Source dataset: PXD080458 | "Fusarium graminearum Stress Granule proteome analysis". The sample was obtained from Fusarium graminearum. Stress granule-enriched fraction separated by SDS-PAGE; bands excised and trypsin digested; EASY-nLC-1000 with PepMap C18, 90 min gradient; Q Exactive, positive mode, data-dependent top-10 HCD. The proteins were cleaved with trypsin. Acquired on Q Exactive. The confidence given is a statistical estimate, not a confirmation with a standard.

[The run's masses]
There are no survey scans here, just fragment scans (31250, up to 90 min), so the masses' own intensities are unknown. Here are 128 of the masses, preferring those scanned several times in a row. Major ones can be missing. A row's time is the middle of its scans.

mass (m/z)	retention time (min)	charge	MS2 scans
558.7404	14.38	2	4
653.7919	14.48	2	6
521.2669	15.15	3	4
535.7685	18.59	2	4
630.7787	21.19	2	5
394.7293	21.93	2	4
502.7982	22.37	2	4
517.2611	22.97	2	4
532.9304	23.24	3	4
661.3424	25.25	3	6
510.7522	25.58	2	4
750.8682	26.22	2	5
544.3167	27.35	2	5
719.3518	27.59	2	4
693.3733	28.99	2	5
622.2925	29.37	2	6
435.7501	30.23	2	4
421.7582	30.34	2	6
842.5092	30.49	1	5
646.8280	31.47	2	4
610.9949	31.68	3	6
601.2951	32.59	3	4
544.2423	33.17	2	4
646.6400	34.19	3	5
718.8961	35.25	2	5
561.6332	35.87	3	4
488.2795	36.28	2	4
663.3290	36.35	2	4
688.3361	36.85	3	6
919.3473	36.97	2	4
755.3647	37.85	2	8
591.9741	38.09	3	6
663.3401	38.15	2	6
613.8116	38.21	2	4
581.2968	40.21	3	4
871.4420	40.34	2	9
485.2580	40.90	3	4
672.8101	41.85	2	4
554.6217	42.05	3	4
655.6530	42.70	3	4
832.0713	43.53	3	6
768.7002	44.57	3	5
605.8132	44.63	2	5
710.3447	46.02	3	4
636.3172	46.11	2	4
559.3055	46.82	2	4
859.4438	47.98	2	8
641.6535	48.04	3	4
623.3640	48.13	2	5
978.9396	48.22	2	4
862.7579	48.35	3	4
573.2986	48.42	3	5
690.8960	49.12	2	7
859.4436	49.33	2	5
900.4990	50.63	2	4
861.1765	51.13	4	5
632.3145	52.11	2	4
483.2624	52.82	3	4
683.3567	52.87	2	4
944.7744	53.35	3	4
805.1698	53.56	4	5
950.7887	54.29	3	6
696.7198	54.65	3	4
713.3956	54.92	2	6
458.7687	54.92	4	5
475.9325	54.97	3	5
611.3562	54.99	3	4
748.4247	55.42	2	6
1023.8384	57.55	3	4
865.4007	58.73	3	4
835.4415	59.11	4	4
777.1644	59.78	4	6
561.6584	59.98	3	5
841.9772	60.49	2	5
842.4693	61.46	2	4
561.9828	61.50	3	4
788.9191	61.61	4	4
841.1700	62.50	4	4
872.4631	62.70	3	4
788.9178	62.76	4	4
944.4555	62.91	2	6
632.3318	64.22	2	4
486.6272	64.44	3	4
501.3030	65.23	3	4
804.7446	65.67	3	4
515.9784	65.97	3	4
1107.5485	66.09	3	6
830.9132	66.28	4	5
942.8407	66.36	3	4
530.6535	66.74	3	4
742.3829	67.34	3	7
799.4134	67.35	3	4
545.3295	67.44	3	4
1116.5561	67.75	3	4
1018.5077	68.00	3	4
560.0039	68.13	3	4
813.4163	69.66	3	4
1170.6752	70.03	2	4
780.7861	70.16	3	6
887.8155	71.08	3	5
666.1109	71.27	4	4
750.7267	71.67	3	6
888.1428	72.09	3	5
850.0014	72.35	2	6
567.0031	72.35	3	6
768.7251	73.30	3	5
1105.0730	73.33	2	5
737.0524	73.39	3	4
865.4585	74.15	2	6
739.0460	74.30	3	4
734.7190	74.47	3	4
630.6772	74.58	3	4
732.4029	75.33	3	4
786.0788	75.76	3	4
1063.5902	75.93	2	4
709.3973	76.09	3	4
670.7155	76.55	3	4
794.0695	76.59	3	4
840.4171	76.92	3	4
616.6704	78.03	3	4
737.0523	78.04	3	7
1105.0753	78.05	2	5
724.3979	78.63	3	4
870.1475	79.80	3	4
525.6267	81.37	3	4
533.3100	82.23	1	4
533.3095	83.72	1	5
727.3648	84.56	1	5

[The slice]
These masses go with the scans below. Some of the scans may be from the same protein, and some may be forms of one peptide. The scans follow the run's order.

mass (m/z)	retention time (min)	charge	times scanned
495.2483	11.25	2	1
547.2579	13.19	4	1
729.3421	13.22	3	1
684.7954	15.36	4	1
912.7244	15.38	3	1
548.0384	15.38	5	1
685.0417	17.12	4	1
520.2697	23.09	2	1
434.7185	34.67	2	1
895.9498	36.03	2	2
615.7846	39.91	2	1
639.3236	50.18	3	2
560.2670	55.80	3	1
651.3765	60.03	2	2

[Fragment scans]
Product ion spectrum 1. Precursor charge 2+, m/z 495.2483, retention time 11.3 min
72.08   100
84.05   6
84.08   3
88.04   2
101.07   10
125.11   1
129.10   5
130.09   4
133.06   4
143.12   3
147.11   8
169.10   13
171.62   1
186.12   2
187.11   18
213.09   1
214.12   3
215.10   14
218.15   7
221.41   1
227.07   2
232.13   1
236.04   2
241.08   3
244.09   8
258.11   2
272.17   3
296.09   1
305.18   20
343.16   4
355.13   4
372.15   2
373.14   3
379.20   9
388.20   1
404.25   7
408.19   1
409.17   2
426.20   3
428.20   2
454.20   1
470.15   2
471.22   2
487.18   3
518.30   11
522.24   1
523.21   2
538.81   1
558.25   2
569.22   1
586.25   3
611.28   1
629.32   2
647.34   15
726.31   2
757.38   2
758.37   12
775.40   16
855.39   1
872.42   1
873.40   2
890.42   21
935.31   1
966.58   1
Best match: VDQENVSAK (almost certain, 99%)
Peaks accounted for:
72.08 → V immonium
890.42 → y8
305.18 → y3
187.11 → a2
775.40 → y7
647.34 → y6
215.10 → b2
758.37 → y7-NH3
518.30 → y5
101.07 → Q immonium
379.20 → y7-H2O++
147.11 → y1
244.09 → DQ internal
218.15 → y2
404.25 → y4
84.05 → E-H2O immonium
129.10 → y1-H2O
355.13 → DQE-H2O internal
130.09 → y1-NH3
343.16 → b3
84.08 → K-NH3 immonium
586.25 → b5
373.14 → DQE internal
487.18 → DQEN internal
214.12 → NV internal
629.32 → y6-H2O
258.11 → QE internal
757.38 → y7-H2O
873.40 → y8-NH3
558.25 → a5
88.04 → D immonium
471.22 → QENV internal
186.12 → NV-CO internal
372.15 → QEN internal
454.20 → b4-H2O
388.20 → y7++
569.22 → b5-NH3
872.42 → y8-H2O

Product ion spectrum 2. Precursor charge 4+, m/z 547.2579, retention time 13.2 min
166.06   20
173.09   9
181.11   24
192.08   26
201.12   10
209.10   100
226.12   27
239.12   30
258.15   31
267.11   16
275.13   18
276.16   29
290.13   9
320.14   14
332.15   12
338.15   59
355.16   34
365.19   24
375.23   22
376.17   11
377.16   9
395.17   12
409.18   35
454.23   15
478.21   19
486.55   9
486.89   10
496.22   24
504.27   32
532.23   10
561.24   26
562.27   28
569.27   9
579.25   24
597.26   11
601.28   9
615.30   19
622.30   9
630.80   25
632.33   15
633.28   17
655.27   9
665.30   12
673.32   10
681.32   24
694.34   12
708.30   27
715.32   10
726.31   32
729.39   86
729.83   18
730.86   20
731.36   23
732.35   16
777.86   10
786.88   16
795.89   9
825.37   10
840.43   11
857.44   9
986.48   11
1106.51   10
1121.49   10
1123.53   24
Best match: AHEASTEVTHHEQPQEVEK (almost certain, 99%)
Peaks accounted for:
209.10 → b2
729.39 → y6
338.15 → b3
409.18 → b4
355.16 → b10+++
504.27 → y4
726.31 → b7
258.15 → y2-H2O
239.12 → TH internal
276.16 → y2
562.27 → y9++
708.30 → b7-H2O
226.12 → QP internal
630.80 → y10++
681.32 → y11++
365.19 → y6++
1123.53 → y9
496.22 → b5
181.11 → a2
579.25 → b6-H2O
731.36 → y12++ iso1
375.23 → y3
730.86 → y12++
615.30 → y5-NH3
478.21 → b5-H2O
275.13 → HH internal
786.88 → y13-NH3++
267.11 → HE internal
632.33 → y5
454.23 → PQEV internal
320.14 → b3-H2O
665.30 → b12++
395.17 → HEQ internal
986.48 → y8
597.26 → b6
376.17 → THH internal
532.23 → HHEQ internal
201.12 → VT internal
825.37 → b8
777.86 → b14++
486.89 → b13+++ iso1
1106.51 → y9-NH3
377.16 → HEQ-H2O internal
622.30 → y10-NH3++
569.27 → a6
857.44 → y7
290.13 → b6-H2O++
486.55 → b13+++

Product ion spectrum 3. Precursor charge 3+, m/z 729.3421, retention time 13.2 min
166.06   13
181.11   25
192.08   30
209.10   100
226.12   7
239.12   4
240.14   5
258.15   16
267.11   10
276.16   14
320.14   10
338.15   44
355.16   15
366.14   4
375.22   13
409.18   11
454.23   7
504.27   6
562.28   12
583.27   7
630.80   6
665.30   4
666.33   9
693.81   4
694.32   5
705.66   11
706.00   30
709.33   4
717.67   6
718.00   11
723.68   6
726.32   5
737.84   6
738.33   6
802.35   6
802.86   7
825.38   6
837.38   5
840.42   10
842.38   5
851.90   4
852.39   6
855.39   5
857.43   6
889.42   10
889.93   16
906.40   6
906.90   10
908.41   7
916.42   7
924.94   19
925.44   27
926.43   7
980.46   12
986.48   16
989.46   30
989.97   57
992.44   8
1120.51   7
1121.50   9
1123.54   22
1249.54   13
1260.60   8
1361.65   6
Same neutral mass as scan 2, at another charge and at about the same time. The peaks in common include that scan's y2, y3, y4, y7, y8, y9, y9++ and y10++.
Best match: AHEASTEVTHHEQPQEVEK (almost certain, 99%)
Peaks accounted for:
209.10 → b2
989.97 → y17++ iso1
338.15 → b3
989.46 → y17++
925.44 → y16++ iso1
181.11 → a2
1123.54 → y9
924.94 → y16++
889.93 → y15++ iso1
986.48 → y8
258.15 → y2-H2O
355.16 → EQP internal
276.16 → y2
375.22 → y3
562.28 → y9++
980.46 → y17-H2O++
409.18 → b4
705.66 → y18+++
889.42 → y15++
267.11 → HE internal
840.42 → y7-NH3
906.90 → b16++ iso1
320.14 → b3-H2O
1260.60 → y10
454.23 → PQEV internal
916.42 → y16-NH3++
908.41 → b9-H2O
926.43 → b9
226.12 → QP internal
583.27 → PQEVE internal
1361.65 → y11
857.43 → y7
630.80 → y10++
504.27 → y4
906.40 → b16++
825.38 → b8
723.68 → parent-NH3+++
239.12 → TH internal
665.30 → b12++

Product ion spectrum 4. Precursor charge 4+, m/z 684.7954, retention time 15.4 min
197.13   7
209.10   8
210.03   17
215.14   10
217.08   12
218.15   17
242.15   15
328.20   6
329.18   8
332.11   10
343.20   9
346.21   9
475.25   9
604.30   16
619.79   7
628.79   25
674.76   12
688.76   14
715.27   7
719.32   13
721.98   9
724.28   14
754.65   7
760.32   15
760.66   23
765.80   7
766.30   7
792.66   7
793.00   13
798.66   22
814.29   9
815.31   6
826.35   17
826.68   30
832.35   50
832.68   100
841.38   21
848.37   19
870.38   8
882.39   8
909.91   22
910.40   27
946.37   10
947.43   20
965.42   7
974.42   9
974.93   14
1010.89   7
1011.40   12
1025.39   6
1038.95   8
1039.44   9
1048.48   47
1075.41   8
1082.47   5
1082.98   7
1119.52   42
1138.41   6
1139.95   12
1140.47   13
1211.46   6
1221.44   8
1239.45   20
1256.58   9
Best match: GAITDDSEEHSNSHHATVEDEEQAK (almost certain, 99%)
Peaks accounted for:
832.68 → y22+++ iso1
832.35 → y22+++
1048.48 → y9
1119.52 → y10
910.40 → y16++ iso1
628.79 → y11++
760.66 → y20+++ iso1
798.66 → y21+++
909.91 → y16++
841.38 → y15++
947.43 → y8
848.37 → y7
218.15 → y2
604.30 → y5
242.15 → b3
760.32 → y20+++
974.93 → y17++ iso1
719.32 → y6
217.08 → TD internal
215.14 → IT internal
332.11 → TDD internal
721.98 → y19+++
346.21 → y3
1256.58 → y11
974.42 → y17++
475.25 → y4
343.20 → b4
1038.95 → y18++
209.10 → HA internal
329.18 → y3-NH3
754.65 → b21+++
965.42 → y17-H2O++
619.79 → y11-H2O++
197.13 → IT-H2O internal
328.20 → y3-H2O
1082.47 → y19++

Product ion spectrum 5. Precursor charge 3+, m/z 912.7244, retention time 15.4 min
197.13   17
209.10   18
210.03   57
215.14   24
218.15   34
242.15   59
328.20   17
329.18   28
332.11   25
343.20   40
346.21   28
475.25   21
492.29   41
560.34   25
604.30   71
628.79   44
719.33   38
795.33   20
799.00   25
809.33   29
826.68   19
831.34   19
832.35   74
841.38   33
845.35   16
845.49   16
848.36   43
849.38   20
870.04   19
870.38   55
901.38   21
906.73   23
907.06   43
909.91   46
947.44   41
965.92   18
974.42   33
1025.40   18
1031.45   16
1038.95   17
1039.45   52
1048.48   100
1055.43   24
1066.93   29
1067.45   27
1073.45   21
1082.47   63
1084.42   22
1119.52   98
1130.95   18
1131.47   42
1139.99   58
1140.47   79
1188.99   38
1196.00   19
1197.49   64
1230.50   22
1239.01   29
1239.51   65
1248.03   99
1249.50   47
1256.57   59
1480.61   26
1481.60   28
The same neutral mass as scan 4, at another charge and at about the same time. The peaks in common include that scan's y11, y11++, y15++, y16++, y17++, y18++, y19++ and y22+++.
Best match: GAITDDSEEHSNSHHATVEDEEQAK (almost certain, 99%)
Peaks accounted for:
1048.48 → y9
1248.03 → y22++
1119.52 → y10
832.35 → y22+++
604.30 → y5
1239.51 → y22-NH3++
1197.49 → y21++
1082.47 → y19++
1256.57 → y11
242.15 → b3
1139.99 → y20++
909.91 → y16++
628.79 → y11++
907.06 → parent-NH3+++
848.36 → y7
1131.47 → b21++
947.44 → y8
343.20 → b4
719.33 → y6
1188.99 → y21-NH3++
218.15 → y2
974.42 → y17++
841.38 → y15++
1066.93 → b20++
1239.01 → y22-H2O++
809.33 → b15++
346.21 → y3
1481.60 → b14 iso1
329.18 → y3-NH3
1480.61 → b14
332.11 → TDD internal
215.14 → IT internal
1055.43 → b10
906.73 → parent-H2O+++
901.38 → y16-NH3++
475.25 → y4
1073.45 → y19-H2O++
831.34 → y7-NH3
1196.00 → b22++
209.10 → HA internal
965.92 → y17-NH3++
1130.95 → y20-H2O++
328.20 → y3-H2O
1038.95 → y18++
197.13 → IT-H2O internal
1031.45 → y9-NH3

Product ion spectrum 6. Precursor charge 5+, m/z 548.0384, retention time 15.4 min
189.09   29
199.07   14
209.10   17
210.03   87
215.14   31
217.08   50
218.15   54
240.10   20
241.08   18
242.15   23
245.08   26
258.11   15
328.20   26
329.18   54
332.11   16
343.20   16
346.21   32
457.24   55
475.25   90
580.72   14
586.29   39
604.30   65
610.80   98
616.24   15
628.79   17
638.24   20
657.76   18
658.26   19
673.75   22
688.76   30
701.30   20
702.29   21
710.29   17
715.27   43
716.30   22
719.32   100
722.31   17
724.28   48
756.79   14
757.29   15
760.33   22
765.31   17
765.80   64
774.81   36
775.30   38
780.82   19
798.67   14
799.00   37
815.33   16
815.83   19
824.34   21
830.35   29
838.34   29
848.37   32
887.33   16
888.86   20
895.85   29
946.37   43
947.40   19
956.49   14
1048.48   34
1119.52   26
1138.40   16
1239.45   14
The same neutral mass as scan 4, in a different charge state and at about the same time. The peaks in common include that scan's y4, y5, y6, y7, y9, y10, y11++ and y20+++.
Best match: GAITDDSEEHSNSHHATVEDEEQAK (almost certain, 99%)
Peaks accounted for:
719.32 → y6
475.25 → y4
604.30 → y5
457.24 → y4-H2O
329.18 → y3-NH3
218.15 → y2
586.29 → y5-H2O
1048.48 → y9
848.37 → y7
346.21 → y3
830.35 → y7-H2O
328.20 → y3-H2O
1119.52 → y10
242.15 → b3
760.33 → y20+++
702.29 → y6-NH3
628.79 → y11++
343.20 → b4
332.11 → TDD internal

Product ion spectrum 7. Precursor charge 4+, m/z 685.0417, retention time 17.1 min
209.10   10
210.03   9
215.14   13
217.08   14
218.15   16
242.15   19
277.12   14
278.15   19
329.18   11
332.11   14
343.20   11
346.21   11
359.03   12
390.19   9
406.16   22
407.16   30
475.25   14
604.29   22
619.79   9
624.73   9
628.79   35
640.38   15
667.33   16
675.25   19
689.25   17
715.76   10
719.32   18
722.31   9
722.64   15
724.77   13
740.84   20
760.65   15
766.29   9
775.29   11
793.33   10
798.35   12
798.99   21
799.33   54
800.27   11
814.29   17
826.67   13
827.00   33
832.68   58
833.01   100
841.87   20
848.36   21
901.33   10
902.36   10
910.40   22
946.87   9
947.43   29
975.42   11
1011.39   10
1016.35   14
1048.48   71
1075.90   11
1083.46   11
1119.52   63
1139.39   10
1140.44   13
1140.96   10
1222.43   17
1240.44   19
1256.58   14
Against scan 6, this peptide measures about 0.98 Da heavier. Shared peaks include scan 6's y3, y4, y5, y6, y7, y9, y10 and y11++. Moved by the same mass, divided by the ion's charge: scan 6's y20+++ to 760.65.
Best match: GAITDDSEEHSN(deam)SHHATVEDEEQAK (almost certain, 98%)
Peaks accounted for:
833.01 → y22+++ iso1
1048.48 → y9
1119.52 → y10
832.68 → y22+++
799.33 → y21+++ iso1
628.79 → y11++
947.43 → y8
910.40 → y16++
604.29 → y5
798.99 → y21+++
848.36 → y7
841.87 → y15++
740.84 → y13++
242.15 → b3
719.32 → y6
218.15 → y2
722.64 → y19+++ iso1
760.65 → y20+++
1256.58 → y11
217.08 → TD internal
332.11 → TDD internal
475.25 → y4
215.14 → IT internal
798.35 → y14++
329.18 → y3-NH3
346.21 → y3
343.20 → b4
209.10 → HA internal
619.79 → y11-H2O++
722.31 → y19+++

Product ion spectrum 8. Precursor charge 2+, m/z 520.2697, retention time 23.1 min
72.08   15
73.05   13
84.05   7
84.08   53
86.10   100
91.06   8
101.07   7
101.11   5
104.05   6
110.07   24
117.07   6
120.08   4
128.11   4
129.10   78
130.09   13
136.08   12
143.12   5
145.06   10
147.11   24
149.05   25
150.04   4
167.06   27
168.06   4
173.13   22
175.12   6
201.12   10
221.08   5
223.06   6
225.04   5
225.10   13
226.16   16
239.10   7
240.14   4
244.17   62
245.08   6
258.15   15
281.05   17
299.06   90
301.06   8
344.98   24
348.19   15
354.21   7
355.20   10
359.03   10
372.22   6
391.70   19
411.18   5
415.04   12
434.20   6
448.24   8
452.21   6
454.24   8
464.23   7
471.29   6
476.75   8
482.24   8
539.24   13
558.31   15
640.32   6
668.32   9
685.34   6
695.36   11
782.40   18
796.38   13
Best match: SGLSHWQPK (almost certain, 99%)
Peaks accounted for:
86.10 → L/I immonium
129.10 → y1-H2O
244.17 → y2
84.08 → K-NH3 immonium
147.11 → y1
110.07 → H immonium
173.13 → LS-CO internal
391.70 → y6++
782.40 → y6
226.16 → y2-H2O
558.31 → y4
348.19 → y5++
258.15 → b3
539.24 → SHWQ internal
796.38 → b7
225.10 → SH internal
130.09 → y1-NH3
695.36 → y5
145.06 → b2
201.12 → LS internal
355.20 → y3-NH3
668.32 → b6
476.75 → y8++
482.24 → b5
448.24 → y7++
454.24 → a5
84.05 → Q-NH3 immonium
464.23 → b5-H2O
354.21 → y3-H2O
101.07 → Q immonium
452.21 → HWQ internal
372.22 → y3
640.32 → a6
117.07 → a2
411.18 → SHW internal
101.11 → K immonium
240.14 → b3-H2O

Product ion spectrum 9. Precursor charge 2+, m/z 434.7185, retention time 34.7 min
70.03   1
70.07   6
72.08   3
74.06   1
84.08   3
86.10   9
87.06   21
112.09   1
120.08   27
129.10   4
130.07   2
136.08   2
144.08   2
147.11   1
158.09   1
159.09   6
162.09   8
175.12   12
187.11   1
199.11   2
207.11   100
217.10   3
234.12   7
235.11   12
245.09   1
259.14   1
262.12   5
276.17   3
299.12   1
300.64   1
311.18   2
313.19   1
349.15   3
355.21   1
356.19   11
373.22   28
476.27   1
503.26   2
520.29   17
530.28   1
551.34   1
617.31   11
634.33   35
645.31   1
Best match: SFNFPTR (almost certain, 99%)
Peaks accounted for:
207.11 → a2
634.33 → y5
373.22 → y3
120.08 → F immonium
87.06 → N immonium
520.29 → y4
235.11 → b2
175.12 → y1
356.19 → y3-NH3
617.31 → y5-NH3
234.12 → FN-CO internal
70.07 → P immonium
262.12 → FN internal
276.17 → y2
349.15 → b3
217.10 → b2-H2O
199.11 → PT internal
503.26 → y4-NH3
355.21 → y3-H2O
112.09 → R-NH3 immonium
158.09 → y1-NH3
259.14 → y2-NH3
74.06 → T immonium

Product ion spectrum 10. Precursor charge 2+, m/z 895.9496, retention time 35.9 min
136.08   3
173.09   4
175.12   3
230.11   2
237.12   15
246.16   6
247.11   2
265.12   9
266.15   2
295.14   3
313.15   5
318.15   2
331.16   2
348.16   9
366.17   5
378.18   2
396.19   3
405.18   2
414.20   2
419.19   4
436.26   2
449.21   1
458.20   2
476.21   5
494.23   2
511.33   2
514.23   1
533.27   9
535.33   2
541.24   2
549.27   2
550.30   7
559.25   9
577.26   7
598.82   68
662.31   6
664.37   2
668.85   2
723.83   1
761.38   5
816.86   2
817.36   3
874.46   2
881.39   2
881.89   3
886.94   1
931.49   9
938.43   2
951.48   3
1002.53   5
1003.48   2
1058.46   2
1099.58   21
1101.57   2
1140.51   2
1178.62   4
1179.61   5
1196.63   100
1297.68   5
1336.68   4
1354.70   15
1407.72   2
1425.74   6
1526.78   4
Best match: TYTAGTPPAGLVEGTEAR (almost certain, 99%)
Peaks accounted for:
1196.63 → y12
598.82 → y12++
1099.58 → y11
237.12 → a2
1354.70 → y14
348.16 → b3-H2O
265.12 → b2
533.27 → y5
931.49 → y9
550.30 → y11++
577.26 → b6-H2O
662.31 → y6
246.16 → y2
1425.74 → y15
1297.68 → y13
1002.53 → y10
1179.61 → y12-NH3
366.17 → b3
761.38 → y7
476.21 → b5-H2O
419.19 → b4-H2O
1178.62 → y12-H2O
173.09 → TA internal
1336.68 → y14-H2O
1526.78 → y16
175.12 → y1
136.08 → Y immonium
494.23 → b5
247.11 → b2-H2O
436.26 → PPAGL internal
230.11 → TAG internal
874.46 → y8
535.33 → PPAGLV internal
331.16 → TAGT internal
1407.72 → y15-H2O
668.85 → y14-H2O++
266.15 → PPA internal

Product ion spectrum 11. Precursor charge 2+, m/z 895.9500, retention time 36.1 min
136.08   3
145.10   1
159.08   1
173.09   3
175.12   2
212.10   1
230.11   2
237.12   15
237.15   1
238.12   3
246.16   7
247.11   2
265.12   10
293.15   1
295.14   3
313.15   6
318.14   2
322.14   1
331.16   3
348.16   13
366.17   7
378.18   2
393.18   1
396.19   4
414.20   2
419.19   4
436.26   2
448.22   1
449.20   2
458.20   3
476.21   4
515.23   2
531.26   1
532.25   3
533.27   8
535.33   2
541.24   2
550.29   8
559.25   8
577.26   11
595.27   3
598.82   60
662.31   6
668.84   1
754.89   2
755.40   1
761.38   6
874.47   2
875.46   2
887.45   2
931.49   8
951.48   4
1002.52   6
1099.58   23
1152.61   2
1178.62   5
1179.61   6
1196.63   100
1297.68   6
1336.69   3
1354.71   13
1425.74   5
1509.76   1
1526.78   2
The same precursor as scan 10 and at about the same time. Shared peaks include that scan's y11, y11++, y12, y12++, y13, y14, y15 and y16.
Best match: TYTAGTPPAGLVEGTEAR (almost certain, 99%)
Peaks accounted for:
1196.63 → y12
598.82 → y12++
1099.58 → y11
237.12 → a2
1354.71 → y14
348.16 → b3-H2O
577.26 → b6-H2O
265.12 → b2
931.49 → y9
533.27 → y5
550.29 → y11++
366.17 → b3
246.16 → y2
662.31 → y6
761.38 → y7
1179.61 → y12-NH3
1002.52 → y10
1297.68 → y13
1425.74 → y15
1178.62 → y12-H2O
476.21 → b5-H2O
419.19 → b4-H2O
173.09 → TA internal
1336.69 → y14-H2O
136.08 → Y immonium
331.16 → TAGT internal
595.27 → b6
1526.78 → y16
230.11 → TAG internal
754.89 → y16-H2O++
887.45 → parent-NH3++
175.12 → y1
535.33 → PPAGLV internal
436.26 → PPAGL internal
247.11 → b2-H2O
874.47 → y8
393.18 → YTAG internal
145.10 → TA-CO internal
159.08 → GT internal
1509.76 → y16-NH3
212.10 → TAG-H2O internal
668.84 → y14-H2O++

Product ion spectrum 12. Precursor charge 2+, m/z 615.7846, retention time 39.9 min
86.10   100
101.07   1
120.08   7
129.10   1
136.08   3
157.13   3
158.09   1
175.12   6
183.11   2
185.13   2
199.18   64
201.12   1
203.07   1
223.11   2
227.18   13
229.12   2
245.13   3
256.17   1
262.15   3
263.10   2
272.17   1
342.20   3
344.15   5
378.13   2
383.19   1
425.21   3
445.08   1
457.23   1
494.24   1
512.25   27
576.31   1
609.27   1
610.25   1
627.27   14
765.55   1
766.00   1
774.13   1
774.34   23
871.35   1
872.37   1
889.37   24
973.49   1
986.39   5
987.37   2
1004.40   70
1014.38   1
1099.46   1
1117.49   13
Best match: LLDDFDSYSR (almost certain, 99%)
Peaks accounted for:
86.10 → L/I immonium
1004.40 → y8
199.18 → a2
512.25 → y4
889.37 → y7
774.34 → y6
627.27 → y5
1117.49 → y9
227.18 → b2
120.08 → F immonium
175.12 → y1
344.15 → LDD internal
986.39 → y8-H2O
425.21 → y3
262.15 → y2
342.20 → b3
136.08 → Y immonium
245.13 → y2-NH3
229.12 → LD internal
987.37 → y8-NH3
378.13 → DDF internal
263.10 → DF internal
494.24 → y4-H2O
609.27 → y5-H2O
610.25 → y5-NH3
457.23 → b4
201.12 → LD-CO internal
203.07 → DS internal
158.09 → y1-NH3

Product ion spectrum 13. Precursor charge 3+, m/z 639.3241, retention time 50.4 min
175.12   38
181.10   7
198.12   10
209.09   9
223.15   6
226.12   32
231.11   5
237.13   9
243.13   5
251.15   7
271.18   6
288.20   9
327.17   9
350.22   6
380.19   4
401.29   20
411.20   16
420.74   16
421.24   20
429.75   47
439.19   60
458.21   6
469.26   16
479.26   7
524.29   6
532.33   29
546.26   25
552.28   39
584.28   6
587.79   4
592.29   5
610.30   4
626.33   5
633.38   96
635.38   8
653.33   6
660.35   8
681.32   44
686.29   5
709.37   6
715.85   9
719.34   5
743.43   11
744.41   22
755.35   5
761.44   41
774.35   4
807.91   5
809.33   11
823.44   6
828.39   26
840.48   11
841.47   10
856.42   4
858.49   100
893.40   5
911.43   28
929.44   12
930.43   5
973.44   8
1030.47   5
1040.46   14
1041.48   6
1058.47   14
Best match: SDVHIEFTEPQTMLIR (almost certain, 99%)
Peaks accounted for:
858.49 → y7
633.38 → y5
439.19 → b4
429.75 → y7++
681.32 → b6
761.44 → y6
552.28 → b5
175.12 → y1
226.12 → PQ internal
532.33 → y4
911.43 → b8-H2O
828.39 → b7
744.41 → y6-NH3
421.24 → y7-NH3++
401.29 → y3
420.74 → y7-H2O++
411.20 → a4
1058.47 → b9
1040.46 → b9-H2O
929.44 → b8
840.48 → y7-H2O
743.43 → y6-H2O
198.12 → PQ-CO internal
841.47 → y7-NH3
288.20 → y2
327.17 → PQT internal
237.13 → VH internal
251.15 → HI internal
350.22 → VHI internal
653.33 → a6
271.18 → y2-NH3
223.15 → HI-CO internal
458.21 → PQTM internal
243.13 → IE internal
380.19 → HIE internal

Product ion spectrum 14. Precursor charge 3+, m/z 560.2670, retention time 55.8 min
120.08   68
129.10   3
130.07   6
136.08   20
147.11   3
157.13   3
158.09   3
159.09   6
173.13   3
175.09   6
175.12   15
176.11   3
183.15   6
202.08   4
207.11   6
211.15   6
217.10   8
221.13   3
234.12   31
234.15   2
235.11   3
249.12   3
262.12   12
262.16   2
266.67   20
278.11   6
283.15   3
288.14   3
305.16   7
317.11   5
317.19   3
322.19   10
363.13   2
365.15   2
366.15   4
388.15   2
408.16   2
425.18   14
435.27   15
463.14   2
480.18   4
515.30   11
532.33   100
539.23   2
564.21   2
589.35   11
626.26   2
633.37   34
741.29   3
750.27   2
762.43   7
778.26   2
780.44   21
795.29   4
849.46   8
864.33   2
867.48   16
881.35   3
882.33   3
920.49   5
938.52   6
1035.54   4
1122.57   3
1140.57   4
Best match: NFYNSDASFTPLFR (almost certain, 99%)
Peaks accounted for:
532.33 → y4
120.08 → F immonium
633.37 → y5
234.12 → a2
780.44 → y6
136.08 → Y immonium
266.67 → y4++
867.48 → y7
435.27 → y3
175.12 → y1
425.18 → b3
262.12 → b2
515.30 → y4-NH3
322.19 → y2
217.10 → SF-H2O internal
849.46 → y7-H2O
762.43 → y6-H2O
305.16 → y2-NH3
207.11 → SF-CO internal
183.15 → PL-CO internal
278.11 → YN internal
938.52 → y8
211.15 → PL internal
317.11 → NSD internal
1035.54 → y9-H2O
202.08 → NS internal
1140.57 → y10
795.29 → b7-NH3
480.18 → YNSD internal
1122.57 → y10-H2O
741.29 → b6
881.35 → b8-H2O
249.12 → FT internal
882.33 → b8-NH3
158.09 → y1-NH3
221.13 → FT-CO internal
235.11 → SF internal
317.19 → y5++
365.15 → YNS internal
408.16 → b3-NH3
388.15 → NSDA internal
626.26 → b5
539.23 → b4

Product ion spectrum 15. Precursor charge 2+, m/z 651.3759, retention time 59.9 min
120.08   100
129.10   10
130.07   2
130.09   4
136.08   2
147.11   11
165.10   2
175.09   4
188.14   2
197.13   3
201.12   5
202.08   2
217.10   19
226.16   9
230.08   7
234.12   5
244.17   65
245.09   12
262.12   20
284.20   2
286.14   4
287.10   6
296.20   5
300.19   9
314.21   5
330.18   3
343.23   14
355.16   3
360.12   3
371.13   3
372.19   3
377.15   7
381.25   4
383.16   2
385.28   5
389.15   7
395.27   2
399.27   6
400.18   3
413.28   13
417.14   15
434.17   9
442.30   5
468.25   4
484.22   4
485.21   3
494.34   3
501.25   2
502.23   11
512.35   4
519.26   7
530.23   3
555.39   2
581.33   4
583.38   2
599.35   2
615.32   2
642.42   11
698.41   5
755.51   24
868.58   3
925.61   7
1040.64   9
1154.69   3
Best match: FNDGILSIVVPK (almost certain, 99%)
Peaks accounted for:
120.08 → F immonium
244.17 → y2
755.51 → y7
262.12 → b2
417.14 → b4-NH3
343.23 → y3
413.28 → LSIV internal
245.09 → b2-NH3
147.11 → y1
642.42 → y6
129.10 → y1-H2O
300.19 → SIV internal
1040.64 → y10
226.16 → y2-H2O
434.17 → b4
230.08 → ND internal
377.15 → b3
925.61 → y9
287.10 → NDG internal
296.20 → VVP internal
314.21 → ILS internal
234.12 → a2
442.30 → y4
201.12 → LS internal
286.14 → DGI internal
130.09 → y1-NH3
360.12 → b3-NH3
868.58 → y8
197.13 → VP internal
530.23 → b5-NH3
400.18 → NDGI internal
1154.69 → y11
555.39 → y5
284.20 → GIL internal
202.08 → ND-CO internal

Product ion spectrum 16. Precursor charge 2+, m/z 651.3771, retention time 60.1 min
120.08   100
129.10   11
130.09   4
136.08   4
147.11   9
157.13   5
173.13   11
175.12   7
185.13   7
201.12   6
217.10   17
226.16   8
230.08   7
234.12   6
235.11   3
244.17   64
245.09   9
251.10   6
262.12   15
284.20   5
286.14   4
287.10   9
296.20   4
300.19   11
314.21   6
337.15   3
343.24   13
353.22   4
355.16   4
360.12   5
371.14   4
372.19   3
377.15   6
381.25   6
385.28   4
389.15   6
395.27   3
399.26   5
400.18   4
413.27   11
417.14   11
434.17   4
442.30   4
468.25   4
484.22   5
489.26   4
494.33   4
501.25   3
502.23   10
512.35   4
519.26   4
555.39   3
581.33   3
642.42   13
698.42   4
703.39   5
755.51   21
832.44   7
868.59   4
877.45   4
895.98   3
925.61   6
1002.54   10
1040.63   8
Same precursor as scan 15 and at about the same time. Recurring here: that scan's y3, y4, y5, y6, y7, y8, y9 and y10.
Best match: FNDGILSIVVPK (almost certain, 99%)
Peaks accounted for:
120.08 → F immonium
244.17 → y2
755.51 → y7
262.12 → b2
343.24 → y3
642.42 → y6
417.14 → b4-NH3
413.27 → LSIV internal
300.19 → SIV internal
173.13 → LS-CO internal
129.10 → y1-H2O
147.11 → y1
245.09 → b2-NH3
287.10 → NDG internal
1040.63 → y10
226.16 → y2-H2O
230.08 → ND internal
234.12 → a2
377.15 → b3
314.21 → ILS internal
201.12 → LS internal
925.61 → y9
284.20 → GIL internal
360.12 → b3-NH3
399.26 → SIVV internal
434.17 → b4
442.30 → y4
400.18 → NDGI internal
286.14 → DGI internal
868.59 → y8
296.20 → VVP internal
130.09 → y1-NH3
555.39 → y5

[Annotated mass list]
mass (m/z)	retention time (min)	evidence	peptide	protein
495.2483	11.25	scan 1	VDQENVSAK	SHSP domain-containing protein (A0A2H3G6S0)
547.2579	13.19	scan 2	AHEASTEVTHHEQPQEVEK	SHSP domain-containing protein (A0A2H3G6S0)
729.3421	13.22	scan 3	AHEASTEVTHHEQPQEVEK	SHSP domain-containing protein (A0A2H3G6S0)
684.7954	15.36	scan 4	GAITDDSEEHSNSHHATVEDEEQAK	SHSP domain-containing protein (A0A2H3G6S0)
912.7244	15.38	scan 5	GAITDDSEEHSNSHHATVEDEEQAK	SHSP domain-containing protein (A0A2H3G6S0)
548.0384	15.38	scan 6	GAITDDSEEHSNSHHATVEDEEQAK	SHSP domain-containing protein (A0A2H3G6S0)
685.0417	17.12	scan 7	GAITDDSEEHSN(deam)SHHATVEDEEQAK	SHSP domain-containing protein (A0A2H3G6S0)
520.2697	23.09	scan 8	SGLSHWQPK	SHSP domain-containing protein (A0A2H3G6S0)
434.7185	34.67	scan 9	SFNFPTR	SHSP domain-containing protein (A0A2H3G6S0)
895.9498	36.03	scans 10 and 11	TYTAGTPPAGLVEGTEAR	SHSP domain-containing protein (A0A2H3G6S0)
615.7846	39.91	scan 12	LLDDFDSYSR	SHSP domain-containing protein (A0A2H3G6S0)
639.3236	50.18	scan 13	SDVHIEFTEPQTMLIR	SHSP domain-containing protein (A0A2H3G6S0)
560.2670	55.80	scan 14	NFYNSDASFTPLFR	SHSP domain-containing protein (A0A2H3G6S0)
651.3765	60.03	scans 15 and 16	FNDGILSIVVPK	SHSP domain-containing protein (A0A2H3G6S0)

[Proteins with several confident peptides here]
- Scans 1, 2, 3, 4, 5, 6, 7, 8, 9, 10, 11, 12, 13, 14, 15 and 16: 10 peptides of SHSP domain-containing protein (FUG_LOCUS257723, A0A2H3G6S0, Gibberella zeae). These scans cover residues 7-30, 42-50, 72-87, 93-154 and 175-202 of its 214 residues.